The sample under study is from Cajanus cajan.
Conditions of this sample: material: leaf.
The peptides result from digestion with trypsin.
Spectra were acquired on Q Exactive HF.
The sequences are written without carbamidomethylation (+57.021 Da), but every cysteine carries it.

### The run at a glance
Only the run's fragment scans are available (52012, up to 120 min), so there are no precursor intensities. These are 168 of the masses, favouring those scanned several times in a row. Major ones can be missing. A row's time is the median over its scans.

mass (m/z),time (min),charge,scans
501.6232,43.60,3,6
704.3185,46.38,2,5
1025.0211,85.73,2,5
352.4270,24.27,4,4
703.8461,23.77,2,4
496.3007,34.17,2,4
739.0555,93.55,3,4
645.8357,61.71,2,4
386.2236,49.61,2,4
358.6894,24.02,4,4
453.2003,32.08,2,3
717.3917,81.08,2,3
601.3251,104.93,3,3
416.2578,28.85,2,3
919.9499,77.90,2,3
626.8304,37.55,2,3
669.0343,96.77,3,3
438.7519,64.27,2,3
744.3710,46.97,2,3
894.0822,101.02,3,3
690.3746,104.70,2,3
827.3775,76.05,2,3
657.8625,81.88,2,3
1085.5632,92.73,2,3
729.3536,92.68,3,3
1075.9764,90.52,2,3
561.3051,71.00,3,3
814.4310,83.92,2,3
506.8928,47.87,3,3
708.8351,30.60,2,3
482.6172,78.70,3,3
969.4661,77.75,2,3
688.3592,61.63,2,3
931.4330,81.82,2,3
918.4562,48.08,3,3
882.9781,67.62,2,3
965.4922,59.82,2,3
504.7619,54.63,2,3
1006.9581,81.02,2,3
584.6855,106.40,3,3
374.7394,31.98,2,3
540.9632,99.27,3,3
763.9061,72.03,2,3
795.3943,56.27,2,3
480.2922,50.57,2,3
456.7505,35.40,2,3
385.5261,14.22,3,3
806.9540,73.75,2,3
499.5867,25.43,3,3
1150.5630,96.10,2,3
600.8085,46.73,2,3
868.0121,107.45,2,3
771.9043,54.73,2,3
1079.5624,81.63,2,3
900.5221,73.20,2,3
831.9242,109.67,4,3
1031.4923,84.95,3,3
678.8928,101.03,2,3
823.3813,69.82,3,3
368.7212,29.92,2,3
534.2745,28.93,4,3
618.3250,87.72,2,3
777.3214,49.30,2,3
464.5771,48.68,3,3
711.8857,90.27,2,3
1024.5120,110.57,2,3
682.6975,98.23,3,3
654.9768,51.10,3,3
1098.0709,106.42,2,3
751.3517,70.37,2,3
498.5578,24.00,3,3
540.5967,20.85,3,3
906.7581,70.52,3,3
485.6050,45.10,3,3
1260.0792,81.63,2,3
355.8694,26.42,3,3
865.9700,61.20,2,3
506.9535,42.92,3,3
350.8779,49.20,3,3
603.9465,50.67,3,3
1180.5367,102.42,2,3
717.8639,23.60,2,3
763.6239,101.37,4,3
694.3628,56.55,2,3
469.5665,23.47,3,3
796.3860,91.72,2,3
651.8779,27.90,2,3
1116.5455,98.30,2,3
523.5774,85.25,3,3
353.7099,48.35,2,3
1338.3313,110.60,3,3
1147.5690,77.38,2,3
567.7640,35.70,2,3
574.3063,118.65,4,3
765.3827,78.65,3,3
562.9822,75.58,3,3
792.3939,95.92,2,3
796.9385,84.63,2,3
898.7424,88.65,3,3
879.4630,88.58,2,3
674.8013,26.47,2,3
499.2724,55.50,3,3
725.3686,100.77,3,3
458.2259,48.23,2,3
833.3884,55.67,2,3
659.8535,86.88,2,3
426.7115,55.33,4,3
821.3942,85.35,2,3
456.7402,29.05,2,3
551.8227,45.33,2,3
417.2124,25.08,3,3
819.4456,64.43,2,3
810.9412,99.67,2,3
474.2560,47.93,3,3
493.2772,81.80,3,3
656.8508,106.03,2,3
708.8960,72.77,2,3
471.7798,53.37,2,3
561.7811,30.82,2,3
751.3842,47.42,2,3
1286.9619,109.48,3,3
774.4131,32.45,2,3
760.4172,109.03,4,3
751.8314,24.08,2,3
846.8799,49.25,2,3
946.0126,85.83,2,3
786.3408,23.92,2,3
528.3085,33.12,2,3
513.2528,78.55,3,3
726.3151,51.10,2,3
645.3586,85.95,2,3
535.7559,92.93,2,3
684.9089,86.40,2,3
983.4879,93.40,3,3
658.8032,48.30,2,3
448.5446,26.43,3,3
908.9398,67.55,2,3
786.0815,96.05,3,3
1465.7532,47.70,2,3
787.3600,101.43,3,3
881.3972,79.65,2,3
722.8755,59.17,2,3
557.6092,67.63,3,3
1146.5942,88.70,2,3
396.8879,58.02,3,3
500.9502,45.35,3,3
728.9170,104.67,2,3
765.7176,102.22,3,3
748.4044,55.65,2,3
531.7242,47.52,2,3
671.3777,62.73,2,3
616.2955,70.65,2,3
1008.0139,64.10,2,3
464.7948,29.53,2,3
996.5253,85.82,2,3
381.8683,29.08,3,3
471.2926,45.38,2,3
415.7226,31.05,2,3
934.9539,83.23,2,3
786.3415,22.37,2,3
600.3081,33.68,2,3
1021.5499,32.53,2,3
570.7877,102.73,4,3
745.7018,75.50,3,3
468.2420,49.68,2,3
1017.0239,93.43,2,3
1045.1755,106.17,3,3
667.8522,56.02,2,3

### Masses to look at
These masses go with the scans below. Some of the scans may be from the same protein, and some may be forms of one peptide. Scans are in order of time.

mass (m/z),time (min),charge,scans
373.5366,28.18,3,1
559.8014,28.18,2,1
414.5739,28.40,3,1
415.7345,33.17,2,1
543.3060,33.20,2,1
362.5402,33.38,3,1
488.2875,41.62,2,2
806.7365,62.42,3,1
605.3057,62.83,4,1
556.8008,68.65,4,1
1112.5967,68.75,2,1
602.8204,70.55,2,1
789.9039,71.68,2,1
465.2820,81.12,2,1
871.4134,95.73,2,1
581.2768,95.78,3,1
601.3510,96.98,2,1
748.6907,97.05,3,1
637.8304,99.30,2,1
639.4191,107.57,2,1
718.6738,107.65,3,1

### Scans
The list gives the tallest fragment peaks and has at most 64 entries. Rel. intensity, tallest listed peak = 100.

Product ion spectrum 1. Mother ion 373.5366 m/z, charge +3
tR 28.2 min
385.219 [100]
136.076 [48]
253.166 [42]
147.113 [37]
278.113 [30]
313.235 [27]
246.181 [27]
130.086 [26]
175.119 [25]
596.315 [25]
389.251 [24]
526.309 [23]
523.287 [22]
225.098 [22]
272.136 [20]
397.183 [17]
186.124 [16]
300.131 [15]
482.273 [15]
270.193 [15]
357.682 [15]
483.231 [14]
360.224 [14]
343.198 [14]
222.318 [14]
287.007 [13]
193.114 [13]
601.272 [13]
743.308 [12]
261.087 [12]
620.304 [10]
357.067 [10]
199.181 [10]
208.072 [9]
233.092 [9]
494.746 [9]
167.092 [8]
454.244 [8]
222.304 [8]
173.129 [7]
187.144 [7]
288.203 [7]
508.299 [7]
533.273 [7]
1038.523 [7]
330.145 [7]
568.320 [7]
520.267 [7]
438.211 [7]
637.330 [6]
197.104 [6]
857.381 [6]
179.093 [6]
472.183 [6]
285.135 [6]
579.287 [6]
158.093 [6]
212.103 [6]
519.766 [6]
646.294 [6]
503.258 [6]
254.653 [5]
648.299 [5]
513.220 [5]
Possible sequences:
#1 IRDPNYNVK, 99%
Protein: phosphoenolpyruvate carboxylase (KK1_014855, A0A151SX88)
Peak assignments: 130.086 (y1-NH3); 136.076 (imm. Y); 147.113 (y1); 193.114 (b3^2); 212.103 (internal-PN); 246.181 (y2); 253.166 (b2-NH3); 270.193 (b2); 272.136 (internal-RD); 278.113 (internal-NY); 343.198 (y3-NH3); 360.224 (y3); 385.219 (b3); 482.273 (b4); 483.231 (internal-RDPN); 494.746 (y8-NH3^2); 503.258 (y8^2); 523.287 (y4); 568.320 (a5); 579.287 (b5-NH3); 596.315 (b5); 620.304 (y5-NH3); 637.330 (y5)

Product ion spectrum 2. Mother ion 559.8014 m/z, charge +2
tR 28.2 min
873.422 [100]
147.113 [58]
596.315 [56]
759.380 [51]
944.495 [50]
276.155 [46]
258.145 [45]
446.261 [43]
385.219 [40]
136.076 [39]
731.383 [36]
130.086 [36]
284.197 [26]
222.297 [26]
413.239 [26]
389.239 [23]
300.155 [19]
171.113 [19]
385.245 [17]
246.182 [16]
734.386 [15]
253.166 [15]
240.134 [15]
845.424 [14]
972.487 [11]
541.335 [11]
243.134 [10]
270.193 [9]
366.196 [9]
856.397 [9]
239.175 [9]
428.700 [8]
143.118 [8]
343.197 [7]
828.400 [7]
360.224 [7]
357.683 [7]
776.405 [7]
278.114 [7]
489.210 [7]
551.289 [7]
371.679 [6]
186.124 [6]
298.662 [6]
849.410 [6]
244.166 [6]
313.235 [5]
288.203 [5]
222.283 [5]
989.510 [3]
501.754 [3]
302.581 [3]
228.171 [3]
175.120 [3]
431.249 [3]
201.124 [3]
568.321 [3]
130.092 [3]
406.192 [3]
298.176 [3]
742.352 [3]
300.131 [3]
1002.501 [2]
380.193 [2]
The same neutral mass as scan 1, in a different charge state and at about the same time. Shared peaks include scan 1's b2, b3, b5, y1, y2 and y3.
Possible sequences:
#1 IRDPNYNVK, 99%
Protein: phosphoenolpyruvate carboxylase (KK1_014855, A0A151SX88)
Peak assignments: 130.086 (y1-NH3); 136.076 (imm. Y); 147.113 (y1); 228.171 (y2-H2O); 246.182 (y2); 253.166 (b2-NH3); 270.193 (b2); 278.114 (internal-NY); 298.662 (b5^2); 343.197 (y3-NH3); 360.224 (y3); 371.679 (b6-NH3^2); 380.193 (b6^2); 385.219 (b3); 428.700 (b7-NH3^2); 489.210 (internal-PNYN); 551.289 (parent-NH3^2); 568.321 (a5); 596.315 (b5); 731.383 (a6); 734.386 (y6); 742.352 (b6-NH3); 759.380 (b6); 845.424 (a7); 849.410 (y7); 856.397 (b7-NH3); 873.422 (b7); 944.495 (a8); 972.487 (b8)

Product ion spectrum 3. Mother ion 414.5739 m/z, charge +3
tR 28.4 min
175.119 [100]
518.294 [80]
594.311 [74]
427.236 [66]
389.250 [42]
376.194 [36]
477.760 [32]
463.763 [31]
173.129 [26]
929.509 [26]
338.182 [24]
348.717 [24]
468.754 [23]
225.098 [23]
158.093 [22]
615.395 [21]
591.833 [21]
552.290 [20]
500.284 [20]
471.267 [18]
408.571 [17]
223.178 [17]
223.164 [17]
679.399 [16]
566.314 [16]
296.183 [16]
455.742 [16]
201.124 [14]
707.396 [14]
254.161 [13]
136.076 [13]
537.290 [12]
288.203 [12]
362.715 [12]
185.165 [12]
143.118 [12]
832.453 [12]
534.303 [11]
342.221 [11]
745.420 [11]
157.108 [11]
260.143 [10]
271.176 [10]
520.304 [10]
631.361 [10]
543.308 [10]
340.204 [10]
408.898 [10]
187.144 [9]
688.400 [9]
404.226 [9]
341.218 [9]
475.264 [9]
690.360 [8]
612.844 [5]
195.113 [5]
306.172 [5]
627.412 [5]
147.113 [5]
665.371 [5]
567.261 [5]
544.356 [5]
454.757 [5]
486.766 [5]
Possible sequences:
#1 RRPSGGIETLR, 99%
Protein: phosphoenolpyruvate carboxylase (KK1_014855, A0A151SX88)
Peak assignments: 157.108 (b2^2); 158.093 (y1-NH3); 175.119 (y1); 254.161 (internal-RP); 271.176 (y2-NH3); 288.203 (y2); 296.183 (b2-NH3); 306.172 (b6^2); 362.715 (b7^2); 389.250 (y3); 408.571 (parent-H2O^3); 408.898 (parent-NH3^3); 427.236 (b8^2); 468.754 (b9-H2O^2); 477.760 (b9^2); 500.284 (y4-H2O); 518.294 (y4); 534.303 (b10^2); 537.290 (b5-NH3); 543.308 (y10^2); 594.311 (b6-NH3); 688.400 (y6); 707.396 (b7-NH3); 745.420 (y7); 832.453 (y8); 929.509 (y9)

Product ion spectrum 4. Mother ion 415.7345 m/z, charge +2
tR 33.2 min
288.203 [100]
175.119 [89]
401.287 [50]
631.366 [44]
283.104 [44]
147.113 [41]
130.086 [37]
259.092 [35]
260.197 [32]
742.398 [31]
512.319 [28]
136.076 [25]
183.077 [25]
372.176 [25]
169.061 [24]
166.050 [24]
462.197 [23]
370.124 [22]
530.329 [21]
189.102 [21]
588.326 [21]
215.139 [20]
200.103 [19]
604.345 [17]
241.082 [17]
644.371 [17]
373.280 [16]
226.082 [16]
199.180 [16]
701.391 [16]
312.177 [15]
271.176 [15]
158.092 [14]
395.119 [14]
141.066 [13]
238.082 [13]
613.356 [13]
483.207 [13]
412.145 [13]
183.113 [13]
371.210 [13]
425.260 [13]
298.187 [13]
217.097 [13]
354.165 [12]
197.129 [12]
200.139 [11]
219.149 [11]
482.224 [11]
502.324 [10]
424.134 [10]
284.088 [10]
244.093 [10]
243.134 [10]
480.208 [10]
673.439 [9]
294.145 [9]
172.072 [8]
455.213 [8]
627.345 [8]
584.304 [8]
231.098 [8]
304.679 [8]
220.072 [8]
Possible sequences:
#1 AQEELIK, 98%
Protein: phosphoenolpyruvate carboxylase (KK1_014855, A0A151SX88)
Peak assignments: 130.086 (y1-NH3); 147.113 (y1); 183.077 (b2-NH3); 200.103 (b2); 260.197 (y2); 354.165 (internal-EEL-H2O); 371.210 (y6-H2O^2); 372.176 (internal-EEL); 373.280 (y3); 502.324 (y4); 613.356 (y5-H2O); 631.366 (y5); 742.398 (y6-NH3)
Looks chimeric with: EGNEIIR (2+, m/z 415.72): 175.119 (y1); 288.203 (y2); 401.287 (y3); 530.329 (y4); 644.371 (y5); 701.391 (y6)

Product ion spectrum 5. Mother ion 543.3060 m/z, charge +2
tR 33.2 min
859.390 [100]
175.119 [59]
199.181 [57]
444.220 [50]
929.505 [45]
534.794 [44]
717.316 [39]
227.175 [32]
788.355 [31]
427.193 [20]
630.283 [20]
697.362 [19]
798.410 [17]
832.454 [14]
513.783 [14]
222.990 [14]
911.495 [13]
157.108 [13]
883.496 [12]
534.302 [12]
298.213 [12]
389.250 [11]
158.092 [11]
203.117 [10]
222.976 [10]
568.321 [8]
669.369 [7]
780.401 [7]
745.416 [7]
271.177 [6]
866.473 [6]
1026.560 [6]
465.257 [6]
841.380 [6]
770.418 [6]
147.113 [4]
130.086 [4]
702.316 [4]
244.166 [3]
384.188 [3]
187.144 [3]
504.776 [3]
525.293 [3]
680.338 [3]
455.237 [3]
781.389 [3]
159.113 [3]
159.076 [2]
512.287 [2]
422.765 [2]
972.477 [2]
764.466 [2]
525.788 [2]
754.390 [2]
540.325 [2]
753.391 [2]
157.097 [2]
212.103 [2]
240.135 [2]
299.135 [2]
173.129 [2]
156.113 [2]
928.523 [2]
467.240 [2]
Compared with scan 3, this peptide measures about 156.10 Da lighter. Shared peaks include that scan's y1, y3, y7, y8 and y9. Moved by the same mass, divided by the ion's charge: that scan's y10^2 to 465.257 (y9^2 here).
Possible sequences:
#1 RPSGGIETLR, 99%
Protein: phosphoenolpyruvate carboxylase (KK1_014855, A0A151SX88)
Peak assignments: 157.108 (y1-H2O); 158.092 (y1-NH3); 175.119 (y1); 271.177 (y2-NH3); 299.135 (internal-PSGG); 389.250 (y3); 455.237 (b5); 465.257 (y9^2); 534.302 (parent-H2O^2); 534.794 (parent-NH3^2); 540.325 (a6); 568.321 (b6); 669.369 (a7); 680.338 (b7-NH3); 697.362 (b7); 745.416 (y7); 770.418 (a8); 780.401 (b8-H2O); 781.389 (b8-NH3); 798.410 (b8); 832.454 (y8); 883.496 (a9); 911.495 (b9); 929.505 (y9)

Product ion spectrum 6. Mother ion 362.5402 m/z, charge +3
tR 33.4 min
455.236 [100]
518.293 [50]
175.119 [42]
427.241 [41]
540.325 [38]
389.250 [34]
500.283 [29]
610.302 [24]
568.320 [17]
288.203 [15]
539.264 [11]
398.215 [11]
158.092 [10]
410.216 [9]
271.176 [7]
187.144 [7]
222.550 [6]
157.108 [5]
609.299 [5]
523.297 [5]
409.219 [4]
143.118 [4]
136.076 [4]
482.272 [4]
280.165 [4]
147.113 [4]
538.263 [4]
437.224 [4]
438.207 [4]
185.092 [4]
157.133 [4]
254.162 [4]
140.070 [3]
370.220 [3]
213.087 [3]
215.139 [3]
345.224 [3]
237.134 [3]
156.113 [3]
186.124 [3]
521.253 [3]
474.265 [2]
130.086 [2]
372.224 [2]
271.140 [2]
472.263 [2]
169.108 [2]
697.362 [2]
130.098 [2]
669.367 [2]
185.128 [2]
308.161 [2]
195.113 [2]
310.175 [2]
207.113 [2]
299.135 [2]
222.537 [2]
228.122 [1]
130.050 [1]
The same neutral mass as scan 5, at another charge and at about the same time. Recurring here: scan 5's b5, b6, b7, y1 and y3.
Possible sequences:
#1 RPSGGIETLR, 99%
Protein: phosphoenolpyruvate carboxylase (KK1_014855, A0A151SX88)
Peak assignments: 157.108 (y1-H2O); 158.092 (y1-NH3); 175.119 (y1); 185.092 (internal-PS); 186.124 (y3-H2O^2); 187.144 (internal-TL-CO); 215.139 (internal-TL); 228.122 (b5^2); 237.134 (b2-NH3); 254.162 (b2); 271.176 (y2-NH3); 288.203 (y2); 299.135 (internal-PSGG); 370.220 (a4); 372.224 (y3-NH3); 389.250 (y3); 398.215 (b4); 427.241 (a5); 437.224 (b5-H2O); 438.207 (b5-NH3); 455.236 (b5); 500.283 (y4-H2O); 518.293 (y4); 540.325 (a6); 568.320 (b6); 669.367 (a7); 697.362 (b7)

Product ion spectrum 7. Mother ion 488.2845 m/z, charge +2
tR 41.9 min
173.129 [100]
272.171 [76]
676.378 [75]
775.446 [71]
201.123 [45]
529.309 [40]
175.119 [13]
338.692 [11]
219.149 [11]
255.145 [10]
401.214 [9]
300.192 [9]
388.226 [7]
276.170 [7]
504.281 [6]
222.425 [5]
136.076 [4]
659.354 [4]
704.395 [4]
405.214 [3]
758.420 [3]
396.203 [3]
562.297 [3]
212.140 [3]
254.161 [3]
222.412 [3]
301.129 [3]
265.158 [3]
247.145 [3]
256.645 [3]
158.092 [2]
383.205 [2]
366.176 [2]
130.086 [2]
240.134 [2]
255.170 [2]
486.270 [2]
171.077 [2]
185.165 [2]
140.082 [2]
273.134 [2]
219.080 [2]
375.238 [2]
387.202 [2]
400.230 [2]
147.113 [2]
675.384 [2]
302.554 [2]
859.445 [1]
Possible sequences:
#1 SIVFKEPR, 99%
Protein: phosphoenolpyruvate carboxylase (KK1_014855, A0A151SX88)
Peak assignments: 158.092 (y1-NH3); 173.129 (a2); 175.119 (y1); 201.123 (b2); 219.149 (internal-VF-CO); 247.145 (internal-VF); 254.161 (y2-H2O); 255.145 (y2-NH3); 256.645 (y4-NH3^2); 265.158 (y4^2); 272.171 (y2); 276.170 (internal-FK); 300.192 (b3); 338.692 (y5^2); 375.238 (internal-VFK); 383.205 (y3-H2O); 387.202 (internal-FKE-H2O); 388.226 (y6^2); 401.214 (y3); 405.214 (internal-FKE); 504.281 (internal-VFKE); 529.309 (y4); 659.354 (y5-NH3); 676.378 (y5); 704.395 (b6); 758.420 (y6-NH3); 775.446 (y6)

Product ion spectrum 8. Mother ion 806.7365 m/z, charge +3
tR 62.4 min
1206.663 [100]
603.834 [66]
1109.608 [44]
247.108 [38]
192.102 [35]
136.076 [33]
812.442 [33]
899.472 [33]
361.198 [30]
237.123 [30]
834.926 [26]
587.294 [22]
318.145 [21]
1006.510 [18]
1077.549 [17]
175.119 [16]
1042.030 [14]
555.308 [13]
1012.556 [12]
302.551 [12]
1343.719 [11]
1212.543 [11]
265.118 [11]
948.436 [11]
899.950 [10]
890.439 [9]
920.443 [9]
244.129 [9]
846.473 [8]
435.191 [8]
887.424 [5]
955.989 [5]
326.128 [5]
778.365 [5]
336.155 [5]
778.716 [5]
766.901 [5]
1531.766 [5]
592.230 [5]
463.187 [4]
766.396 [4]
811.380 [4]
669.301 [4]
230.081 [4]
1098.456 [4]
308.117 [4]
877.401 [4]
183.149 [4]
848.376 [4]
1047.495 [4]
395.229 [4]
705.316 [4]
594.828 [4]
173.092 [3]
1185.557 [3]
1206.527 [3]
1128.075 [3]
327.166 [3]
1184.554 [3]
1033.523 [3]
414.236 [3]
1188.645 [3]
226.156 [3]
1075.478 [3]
Possible sequences:
#1 YTAATLEHGMHPPISPKPEWR, 99%
Protein: phosphoenolpyruvate carboxylase (KK1_014855, A0A151SX88)
Peak assignments: 136.076 (imm. Y); 173.092 (internal-TA); 175.119 (y1); 226.156 (internal-PK); 237.123 (a2); 244.129 (internal-TAA); 247.108 (b2-H2O); 265.118 (b2); 318.145 (b3-H2O); 326.128 (internal-HGM); 336.155 (b3); 361.198 (y2); 395.229 (internal-PPIS); 463.187 (internal-HGMH); 555.308 (y9^2); 587.294 (y4); 594.828 (y10-H2O^2); 603.834 (y10^2); 766.396 (y13^2); 766.901 (y13^2 M+1); 812.442 (y6); 834.926 (y14^2); 887.424 (b8); 890.439 (y15-H2O^2); 899.472 (y7); 955.989 (y16^2); 1006.510 (y17^2); 1012.556 (y8); 1033.523 (y18-NH3^2); 1042.030 (y18^2); 1047.495 (a10); 1075.478 (b10); 1077.549 (y19^2); 1109.608 (y9); 1128.075 (y20^2); 1184.554 (a11); 1185.557 (a11 M+1); 1188.645 (y10-H2O); 1206.663 (y10); 1212.543 (b11); 1343.719 (y11)

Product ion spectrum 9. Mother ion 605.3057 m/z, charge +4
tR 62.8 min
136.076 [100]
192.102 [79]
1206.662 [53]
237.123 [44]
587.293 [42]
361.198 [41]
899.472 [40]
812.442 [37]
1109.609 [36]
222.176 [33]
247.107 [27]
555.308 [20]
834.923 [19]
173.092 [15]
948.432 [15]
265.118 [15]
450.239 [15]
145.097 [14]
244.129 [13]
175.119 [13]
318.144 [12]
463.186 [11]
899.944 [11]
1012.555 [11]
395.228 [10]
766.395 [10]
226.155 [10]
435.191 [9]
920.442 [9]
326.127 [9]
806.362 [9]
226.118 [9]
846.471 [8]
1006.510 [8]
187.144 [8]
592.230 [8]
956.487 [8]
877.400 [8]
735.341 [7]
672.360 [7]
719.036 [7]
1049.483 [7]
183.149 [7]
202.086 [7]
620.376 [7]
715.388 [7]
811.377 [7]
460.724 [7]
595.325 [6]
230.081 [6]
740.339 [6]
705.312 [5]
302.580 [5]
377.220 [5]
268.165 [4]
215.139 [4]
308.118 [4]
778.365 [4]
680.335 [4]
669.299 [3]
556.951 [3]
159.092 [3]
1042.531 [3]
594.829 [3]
Same neutral mass as scan 8, at another charge and at about the same time. The peaks in common include that scan's y7, y8, y9, y9^2, y10, y13^2, y14^2 and y17^2.
Possible sequences:
#1 YTAATLEHGMHPPISPKPEWR, 99%
Protein: phosphoenolpyruvate carboxylase (KK1_014855, A0A151SX88)
Peak assignments: 136.076 (imm. Y); 145.097 (internal-TA-CO); 159.092 (imm. W); 173.092 (internal-TA); 175.119 (y1); 187.144 (internal-TL-CO); 215.139 (internal-TL); 226.118 (internal-TAA-H2O); 226.155 (internal-PK); 237.123 (a2); 244.129 (internal-TAA); 247.107 (b2-H2O); 265.118 (b2); 318.144 (b3-H2O); 326.127 (internal-HGM); 361.198 (y2); 395.228 (internal-PPIS); 450.239 (y7^2); 463.186 (internal-HGMH); 555.308 (y9^2); 556.951 (y14^3); 587.293 (y4); 594.829 (y10-H2O^2); 595.325 (y10-NH3^2); 620.376 (internal-PPISPK); 672.360 (y11^2); 715.388 (y5); 766.395 (y13^2); 812.442 (y6); 834.923 (y14^2); 899.472 (y7); 1006.510 (y17^2); 1012.555 (y8); 1109.609 (y9); 1206.662 (y10)

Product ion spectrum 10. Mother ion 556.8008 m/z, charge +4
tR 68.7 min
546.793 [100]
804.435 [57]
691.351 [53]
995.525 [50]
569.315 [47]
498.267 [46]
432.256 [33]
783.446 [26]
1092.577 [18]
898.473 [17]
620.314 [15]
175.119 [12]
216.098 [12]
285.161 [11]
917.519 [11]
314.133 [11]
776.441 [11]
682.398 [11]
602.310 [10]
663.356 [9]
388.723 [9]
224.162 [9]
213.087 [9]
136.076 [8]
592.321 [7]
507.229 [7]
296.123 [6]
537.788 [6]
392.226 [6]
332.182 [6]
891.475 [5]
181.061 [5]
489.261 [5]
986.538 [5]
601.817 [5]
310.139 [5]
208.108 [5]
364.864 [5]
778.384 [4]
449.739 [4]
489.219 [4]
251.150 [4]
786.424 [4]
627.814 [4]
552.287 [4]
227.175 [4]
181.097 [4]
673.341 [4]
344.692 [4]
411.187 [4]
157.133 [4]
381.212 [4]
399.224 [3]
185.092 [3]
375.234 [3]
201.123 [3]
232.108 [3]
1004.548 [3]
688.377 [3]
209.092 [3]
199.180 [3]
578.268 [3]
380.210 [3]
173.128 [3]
Possible sequences:
#1 GGGPTHLAILSQPPDTIHGSLR, 99%
Protein: phosphoenolpyruvate carboxylase (KK1_014855, A0A151SX88)
Peak assignments: 173.128 (internal-LS-CO); 175.119 (y1); 185.092 (internal-PD-CO); 199.180 (internal-IL-CO); 201.123 (internal-LS); 213.087 (internal-PD); 216.098 (internal-SQ); 227.175 (internal-IL); 251.150 (internal-HL); 285.161 (y5^2); 296.123 (internal-PDT-H2O); 310.139 (internal-PPD); 314.133 (internal-PDT); 364.864 (y10^3); 375.234 (y3); 392.226 (y7^2); 411.187 (internal-PPDT); 432.256 (y4); 449.739 (y8^2); 489.219 (b6-H2O); 489.261 (y9-H2O^2); 498.267 (y9^2); 507.229 (b6); 537.788 (y10-H2O^2); 546.793 (y10^2); 552.287 (y5-NH3); 569.315 (y5); 592.321 (a7); 601.817 (y11-H2O^2); 602.310 (b7-H2O); 620.314 (b7); 663.356 (a8); 673.341 (b8-H2O); 682.398 (y6); 691.351 (b8); 776.441 (a9); 783.446 (y7); 786.424 (b9-H2O); 804.435 (b9); 898.473 (y8); 917.519 (b10); 986.538 (b11-H2O); 995.525 (y9); 1004.548 (b11); 1092.577 (y10)

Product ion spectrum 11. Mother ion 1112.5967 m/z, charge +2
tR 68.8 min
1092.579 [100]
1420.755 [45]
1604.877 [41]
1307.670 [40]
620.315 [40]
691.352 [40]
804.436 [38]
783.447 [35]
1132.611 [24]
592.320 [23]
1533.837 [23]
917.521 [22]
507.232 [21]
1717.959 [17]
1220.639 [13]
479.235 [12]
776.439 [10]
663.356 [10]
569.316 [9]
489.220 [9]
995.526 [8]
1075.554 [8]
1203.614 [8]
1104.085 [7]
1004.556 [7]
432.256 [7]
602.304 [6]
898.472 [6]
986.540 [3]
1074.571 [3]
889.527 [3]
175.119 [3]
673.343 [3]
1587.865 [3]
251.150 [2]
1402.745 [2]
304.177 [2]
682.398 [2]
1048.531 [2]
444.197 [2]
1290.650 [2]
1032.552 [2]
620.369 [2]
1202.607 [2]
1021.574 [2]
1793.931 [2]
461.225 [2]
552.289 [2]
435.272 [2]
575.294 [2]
The same neutral mass as scan 10, at another charge and at about the same time. The peaks in common include scan 10's y1, y4, y5, y6, y7, y8, y9 and y10.
Possible sequences:
#1 GGGPTHLAILSQPPDTIHGSLR, 99%
Protein: phosphoenolpyruvate carboxylase (KK1_014855, A0A151SX88)
Peak assignments: 175.119 (y1); 251.150 (internal-HL); 432.256 (y4); 435.272 (internal-HLAI); 479.235 (a6); 489.220 (b6-H2O); 507.232 (b6); 552.289 (y5-NH3); 569.316 (y5); 592.320 (a7); 602.304 (b7-H2O); 620.315 (b7); 663.356 (a8); 673.343 (b8-H2O); 682.398 (y6); 691.352 (b8); 776.439 (a9); 783.447 (y7); 804.436 (b9); 889.527 (a10); 898.472 (y8); 917.521 (b10); 986.540 (b11-H2O); 995.526 (y9); 1004.556 (b11); 1074.571 (y10-H2O); 1075.554 (y10-NH3); 1092.579 (y10); 1104.085 (parent-NH3^2); 1132.611 (b12); 1203.614 (y11-NH3); 1220.639 (y11); 1290.650 (y12-NH3); 1307.670 (y12); 1402.745 (y13-H2O); 1420.755 (y13); 1533.837 (y14); 1604.877 (y15); 1717.959 (y16)

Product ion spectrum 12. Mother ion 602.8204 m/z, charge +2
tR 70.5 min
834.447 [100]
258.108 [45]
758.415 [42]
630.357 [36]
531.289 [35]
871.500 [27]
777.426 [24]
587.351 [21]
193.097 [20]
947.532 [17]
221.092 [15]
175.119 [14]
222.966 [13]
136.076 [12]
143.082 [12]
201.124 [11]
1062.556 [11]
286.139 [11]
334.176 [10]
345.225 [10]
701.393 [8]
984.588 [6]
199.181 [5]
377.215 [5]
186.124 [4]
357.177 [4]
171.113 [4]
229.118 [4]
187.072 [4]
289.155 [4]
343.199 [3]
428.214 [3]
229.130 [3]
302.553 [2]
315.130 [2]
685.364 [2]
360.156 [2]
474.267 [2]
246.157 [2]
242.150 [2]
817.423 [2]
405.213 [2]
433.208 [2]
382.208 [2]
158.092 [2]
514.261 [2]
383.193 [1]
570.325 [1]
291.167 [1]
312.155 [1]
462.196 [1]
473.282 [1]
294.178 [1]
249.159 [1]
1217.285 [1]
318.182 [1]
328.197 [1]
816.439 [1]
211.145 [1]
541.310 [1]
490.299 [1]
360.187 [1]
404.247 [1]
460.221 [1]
Possible sequences:
#1 AADLGFVGEVAR, 99%
Protein: acetylglutamate kinase (KK1_003465, A0A151SQU9)
Peak assignments: 143.082 (b2); 158.092 (y1-NH3); 171.113 (internal-LG); 175.119 (y1); 187.072 (internal-AD); 201.124 (internal-DL-CO); 229.118 (internal-DL); 229.130 (y2-NH3); 246.157 (y2); 258.108 (b3); 286.139 (internal-DLG); 318.182 (internal-LGF); 328.197 (y3-NH3); 345.225 (y3); 357.177 (internal-ADLG); 428.214 (b5); 433.208 (internal-DLGF); 474.267 (y4); 514.261 (y5-NH3); 531.289 (y5); 630.357 (y6); 777.426 (y7); 816.439 (y8-H2O); 817.423 (y8-NH3); 834.447 (y8); 947.532 (y9); 1062.556 (y10)

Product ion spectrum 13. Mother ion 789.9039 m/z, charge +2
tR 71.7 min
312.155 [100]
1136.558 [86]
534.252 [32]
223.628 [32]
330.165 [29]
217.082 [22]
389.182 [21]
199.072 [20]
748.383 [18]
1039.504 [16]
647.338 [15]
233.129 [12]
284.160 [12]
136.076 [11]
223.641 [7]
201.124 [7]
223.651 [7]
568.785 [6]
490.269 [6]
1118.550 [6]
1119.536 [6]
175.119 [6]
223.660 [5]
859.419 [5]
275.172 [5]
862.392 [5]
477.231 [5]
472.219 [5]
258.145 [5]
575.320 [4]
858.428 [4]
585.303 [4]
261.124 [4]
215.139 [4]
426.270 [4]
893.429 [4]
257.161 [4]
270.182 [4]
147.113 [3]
Possible sequences:
#1 DTLLPYQTLGSDQK, 99%
Protein: Receptor-like serine/threonine-protein kinase (KK1_038378, A0A151RCP2)
Peak assignments: 136.076 (imm. Y); 147.113 (y1); 199.072 (b2-H2O); 215.139 (internal-TL); 217.082 (b2); 233.129 (internal-PY-CO); 257.161 (y2-H2O); 258.145 (y2-NH3); 261.124 (internal-PY); 275.172 (y2); 312.155 (b3-H2O); 330.165 (b3); 389.182 (internal-PYQ); 477.231 (y4); 534.252 (y5); 568.785 (y10^2); 647.338 (y6); 748.383 (y7); 858.428 (y8-H2O); 859.419 (y8-NH3); 1039.504 (y9); 1118.550 (y10-H2O); 1119.536 (y10-NH3); 1136.558 (y10)

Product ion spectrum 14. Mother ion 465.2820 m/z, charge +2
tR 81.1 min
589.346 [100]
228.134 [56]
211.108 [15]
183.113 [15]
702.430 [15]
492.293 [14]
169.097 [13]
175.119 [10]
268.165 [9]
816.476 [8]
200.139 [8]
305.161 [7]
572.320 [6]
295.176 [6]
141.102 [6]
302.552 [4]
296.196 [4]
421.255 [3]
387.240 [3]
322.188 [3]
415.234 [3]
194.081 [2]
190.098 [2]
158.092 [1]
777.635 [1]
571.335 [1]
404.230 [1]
Possible sequences:
#1 LNIPAVFR, 99%
Protein: acetylglutamate kinase (KK1_003465, A0A151SQU9)
Peak assignments: 141.102 (internal-PA-CO); 158.092 (y1-NH3); 169.097 (internal-PA); 175.119 (y1); 200.139 (a2); 211.108 (b2-NH3); 228.134 (b2); 268.165 (internal-PAV); 295.176 (y5^2); 305.161 (y2-NH3); 322.188 (y2); 404.230 (y3-NH3); 415.234 (internal-PAVF); 421.255 (y3); 492.293 (y4); 572.320 (y5-NH3); 589.346 (y5); 702.430 (y6); 816.476 (y7)

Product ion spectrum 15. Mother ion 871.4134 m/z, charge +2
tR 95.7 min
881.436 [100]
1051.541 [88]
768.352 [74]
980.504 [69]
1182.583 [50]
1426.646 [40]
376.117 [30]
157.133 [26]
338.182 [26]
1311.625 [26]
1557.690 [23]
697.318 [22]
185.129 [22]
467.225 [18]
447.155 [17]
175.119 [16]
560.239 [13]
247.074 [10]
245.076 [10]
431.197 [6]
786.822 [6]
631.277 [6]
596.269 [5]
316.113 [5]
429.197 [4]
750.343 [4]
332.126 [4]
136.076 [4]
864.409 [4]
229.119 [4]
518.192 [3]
Possible sequences:
#1 ALMDEMAVIATEEYR, 99%
Protein: phosphoenolpyruvate carboxylase (KK1_014855, A0A151SX88)
Peak assignments: 136.076 (imm. Y); 157.133 (a2); 175.119 (y1); 185.129 (b2); 245.076 (internal-DE); 247.074 (internal-MD); 332.126 (internal-EMA); 338.182 (y2); 376.117 (internal-MDE); 431.197 (b4); 447.155 (internal-DEMA); 467.225 (y3); 560.239 (b5); 596.269 (y4); 697.318 (y5); 750.343 (y6-H2O); 768.352 (y6); 864.409 (y7-NH3); 881.436 (y7); 980.504 (y8); 1051.541 (y9); 1182.583 (y10); 1311.625 (y11); 1426.646 (y12); 1557.690 (y13)

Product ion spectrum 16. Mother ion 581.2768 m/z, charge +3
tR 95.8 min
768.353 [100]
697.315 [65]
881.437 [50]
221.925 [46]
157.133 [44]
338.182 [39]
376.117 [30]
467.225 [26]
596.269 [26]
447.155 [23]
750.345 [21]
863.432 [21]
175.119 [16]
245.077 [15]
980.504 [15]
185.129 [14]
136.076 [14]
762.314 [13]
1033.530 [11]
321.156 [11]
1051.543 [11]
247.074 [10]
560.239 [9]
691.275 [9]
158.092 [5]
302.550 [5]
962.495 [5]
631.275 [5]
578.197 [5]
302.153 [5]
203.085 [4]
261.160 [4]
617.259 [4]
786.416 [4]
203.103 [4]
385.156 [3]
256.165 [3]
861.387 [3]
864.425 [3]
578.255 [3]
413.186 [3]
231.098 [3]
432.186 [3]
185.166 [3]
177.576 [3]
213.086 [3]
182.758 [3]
Same neutral mass as scan 15, in a different charge state and at about the same time. The peaks in common include that scan's y2, y3, y4, y5, y6, y7, y8 and y9.
Possible sequences:
#1 ALMDEMAVIATEEYR, 99%
Protein: phosphoenolpyruvate carboxylase (KK1_014855, A0A151SX88)
Peak assignments: 136.076 (imm. Y); 157.133 (a2); 158.092 (y1-NH3); 175.119 (y1); 185.129 (b2); 203.085 (internal-MA); 203.103 (internal-TE-CO); 213.086 (internal-TE-H2O); 231.098 (internal-TE); 245.077 (internal-DE); 247.074 (internal-MD); 302.153 (internal-MAV); 321.156 (y2-NH3); 338.182 (y2); 376.117 (internal-MDE); 413.186 (b4-H2O); 447.155 (internal-DEMA); 467.225 (y3); 560.239 (b5); 578.255 (y4-H2O); 596.269 (y4); 691.275 (b6); 697.315 (y5); 750.345 (y6-H2O); 762.314 (b7); 768.353 (y6); 861.387 (b8); 863.432 (y7-H2O); 881.437 (y7); 962.495 (y8-H2O); 980.504 (y8); 1033.530 (y9-H2O); 1051.543 (y9)

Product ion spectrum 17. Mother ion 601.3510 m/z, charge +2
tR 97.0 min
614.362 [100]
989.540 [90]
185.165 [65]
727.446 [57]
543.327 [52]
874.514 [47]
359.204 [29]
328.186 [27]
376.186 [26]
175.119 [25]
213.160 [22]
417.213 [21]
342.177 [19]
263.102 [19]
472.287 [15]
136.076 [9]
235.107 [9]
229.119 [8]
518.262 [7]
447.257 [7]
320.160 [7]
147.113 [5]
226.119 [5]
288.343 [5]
Possible sequences:
#1 VIDFLAALPSR, 99%
Protein: Calcineurin-like phosphoesterase domain-containing protein (KK1_006473, A0A151U3E4)
Peak assignments: 175.119 (y1); 185.165 (a2); 213.160 (b2); 229.119 (internal-ID); 235.107 (internal-DF-CO); 263.102 (internal-DF); 328.186 (b3); 342.177 (y3-NH3); 359.204 (y3); 376.186 (internal-IDF); 472.287 (y4); 543.327 (y5); 614.362 (y6); 727.446 (y7); 874.514 (y8); 989.540 (y9)

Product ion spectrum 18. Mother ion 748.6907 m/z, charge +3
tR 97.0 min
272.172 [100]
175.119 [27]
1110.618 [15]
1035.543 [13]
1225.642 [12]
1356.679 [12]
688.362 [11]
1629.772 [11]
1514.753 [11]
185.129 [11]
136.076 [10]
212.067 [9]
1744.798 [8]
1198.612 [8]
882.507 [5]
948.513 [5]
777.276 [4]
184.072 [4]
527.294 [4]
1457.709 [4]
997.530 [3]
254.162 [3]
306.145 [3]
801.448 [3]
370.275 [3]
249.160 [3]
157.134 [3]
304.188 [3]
Possible sequences: no reliable match

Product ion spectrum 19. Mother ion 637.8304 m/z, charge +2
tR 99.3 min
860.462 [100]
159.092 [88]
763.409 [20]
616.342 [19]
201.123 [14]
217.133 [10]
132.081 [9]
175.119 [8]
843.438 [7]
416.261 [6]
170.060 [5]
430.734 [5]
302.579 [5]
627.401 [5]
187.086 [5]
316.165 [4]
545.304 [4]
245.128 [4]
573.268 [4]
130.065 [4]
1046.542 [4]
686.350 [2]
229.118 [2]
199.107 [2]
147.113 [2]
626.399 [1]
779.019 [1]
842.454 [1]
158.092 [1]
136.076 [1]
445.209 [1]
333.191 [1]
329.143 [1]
Possible sequences:
#1 DLWPFAEQLR, 99%
Protein: phosphoenolpyruvate carboxylase (KK1_014855, A0A151SX88)
Peak assignments: 158.092 (y1-NH3); 159.092 (imm. W); 175.119 (y1); 201.123 (a2); 217.133 (internal-PF-CO); 229.118 (b2); 245.128 (internal-PF); 316.165 (internal-PFA); 329.143 (internal-AEQ); 416.261 (y3); 430.734 (y7^2); 445.209 (internal-PFAE); 545.304 (y4); 573.268 (internal-PFAEQ); 616.342 (y5); 686.350 (internal-PFAEQL); 763.409 (y6); 842.454 (y7-H2O); 843.438 (y7-NH3); 860.462 (y7); 1046.542 (y8)

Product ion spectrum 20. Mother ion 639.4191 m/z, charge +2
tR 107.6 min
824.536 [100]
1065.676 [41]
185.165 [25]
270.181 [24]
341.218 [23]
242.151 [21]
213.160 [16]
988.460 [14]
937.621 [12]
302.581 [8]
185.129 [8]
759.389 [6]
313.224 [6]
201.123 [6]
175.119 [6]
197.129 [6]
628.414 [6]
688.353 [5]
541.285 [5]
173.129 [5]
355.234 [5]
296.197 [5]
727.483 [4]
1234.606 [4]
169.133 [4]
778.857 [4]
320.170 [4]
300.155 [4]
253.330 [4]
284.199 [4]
Possible sequences:
#1 VIGALPVVGLLAR, 99%
Protein: Photosystem I assembly factor PSA3, chloroplastic (KK1_039432, A0A151R9T3)
Peak assignments: 169.133 (internal-PV-CO); 175.119 (y1); 185.165 (a2); 197.129 (internal-PV); 213.160 (b2); 242.151 (internal-IGA); 270.181 (b3); 284.199 (internal-GLL); 296.197 (internal-PVV); 313.224 (a4); 341.218 (b4); 355.234 (internal-IGAL); 628.414 (y6); 727.483 (y7); 824.536 (y8); 937.621 (y9); 1065.676 (y11)
Looks chimeric with: LASLADLFVNDAFGTAHR (3+, m/z 640.00): 185.129 (b2); 541.285 (y5); 688.353 (y6); 759.389 (y7); 988.460 (y9)

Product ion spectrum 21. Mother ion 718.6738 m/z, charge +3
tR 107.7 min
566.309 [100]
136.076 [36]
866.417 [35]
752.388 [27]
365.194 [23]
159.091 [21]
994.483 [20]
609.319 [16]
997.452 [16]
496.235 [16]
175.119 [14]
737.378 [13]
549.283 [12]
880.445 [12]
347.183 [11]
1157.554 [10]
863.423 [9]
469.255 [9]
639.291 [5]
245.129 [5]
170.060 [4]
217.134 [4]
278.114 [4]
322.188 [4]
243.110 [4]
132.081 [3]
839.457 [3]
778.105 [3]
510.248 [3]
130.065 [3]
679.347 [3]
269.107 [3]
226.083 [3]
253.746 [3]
Possible sequences:
#1 NIHMLQEMYNQWPFFR, 99%
Protein: phosphoenolpyruvate carboxylase (KK1_014855, A0A151SX88)
Peak assignments: 136.076 (imm. Y); 159.091 (imm. W); 175.119 (y1); 217.134 (internal-PF-CO); 243.110 (internal-NQ); 245.129 (internal-PF); 269.107 (internal-HM); 278.114 (internal-YN); 322.188 (y2); 347.183 (b3-H2O); 365.194 (b3); 469.255 (y3); 496.235 (b4); 510.248 (internal-HMLQ); 549.283 (y4-NH3); 566.309 (y4); 609.319 (b5); 737.378 (b6); 752.388 (y5); 863.423 (y6-NH3); 866.417 (b7); 880.445 (y6); 994.483 (y7); 997.452 (b8); 1157.554 (y8)

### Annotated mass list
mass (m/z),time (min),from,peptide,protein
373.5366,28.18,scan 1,IRDPNYNVK,phosphoenolpyruvate carboxylase (A0A151SX88)
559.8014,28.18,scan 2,IRDPNYNVK,phosphoenolpyruvate carboxylase (A0A151SX88)
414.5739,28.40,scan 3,RRPSGGIETLR,phosphoenolpyruvate carboxylase (A0A151SX88)
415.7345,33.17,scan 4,AQEELIK,phosphoenolpyruvate carboxylase (A0A151SX88)
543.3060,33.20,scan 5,RPSGGIETLR,phosphoenolpyruvate carboxylase (A0A151SX88)
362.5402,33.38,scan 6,RPSGGIETLR,phosphoenolpyruvate carboxylase (A0A151SX88)
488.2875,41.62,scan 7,SIVFKEPR,phosphoenolpyruvate carboxylase (A0A151SX88)
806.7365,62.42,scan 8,YTAATLEHGMHPPISPKPEWR,phosphoenolpyruvate carboxylase (A0A151SX88)
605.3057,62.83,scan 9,YTAATLEHGMHPPISPKPEWR,phosphoenolpyruvate carboxylase (A0A151SX88)
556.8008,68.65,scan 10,GGGPTHLAILSQPPDTIHGSLR,phosphoenolpyruvate carboxylase (A0A151SX88)
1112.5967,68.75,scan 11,GGGPTHLAILSQPPDTIHGSLR,phosphoenolpyruvate carboxylase (A0A151SX88)
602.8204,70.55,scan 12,AADLGFVGEVAR,acetylglutamate kinase (A0A151SQU9)
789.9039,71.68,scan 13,DTLLPYQTLGSDQK,Receptor-like serine/threonine-protein kinase (A0A151RCP2)
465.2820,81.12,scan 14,LNIPAVFR,acetylglutamate kinase (A0A151SQU9)
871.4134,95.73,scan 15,ALMDEMAVIATEEYR,phosphoenolpyruvate carboxylase (A0A151SX88)
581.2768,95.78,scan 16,ALMDEMAVIATEEYR,phosphoenolpyruvate carboxylase (A0A151SX88)
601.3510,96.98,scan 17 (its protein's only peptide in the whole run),VIDFLAALPSR,Calcineurin-like phosphoesterase domain-containing protein (A0A151U3E4) (rests on one peptide)
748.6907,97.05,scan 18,unknown,-
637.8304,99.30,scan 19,DLWPFAEQLR,phosphoenolpyruvate carboxylase (A0A151SX88)
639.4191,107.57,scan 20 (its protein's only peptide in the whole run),VIGALPVVGLLAR,"Photosystem I assembly factor PSA3, chloroplastic (A0A151R9T3) (rests on one peptide)"
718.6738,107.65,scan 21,NIHMLQEMYNQWPFFR,phosphoenolpyruvate carboxylase (A0A151SX88)

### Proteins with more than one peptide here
- Scans 1, 2, 3, 4, 5, 6, 7, 8, 9, 10, 11, 15, 16, 19 and 21: 10 peptides of phosphoenolpyruvate carboxylase (KK1_014855, A0A151SX88). These scans cover residues 616-622, 644-665, 690-733, 759-769, 804-819, 848-857 and 908-916 of its 967 residues.
- Scans 12 and 14: 2 peptides of acetylglutamate kinase (KK1_003465, A0A151SQU9). These scans cover residues 134-141 and 197-208 of its 344 residues.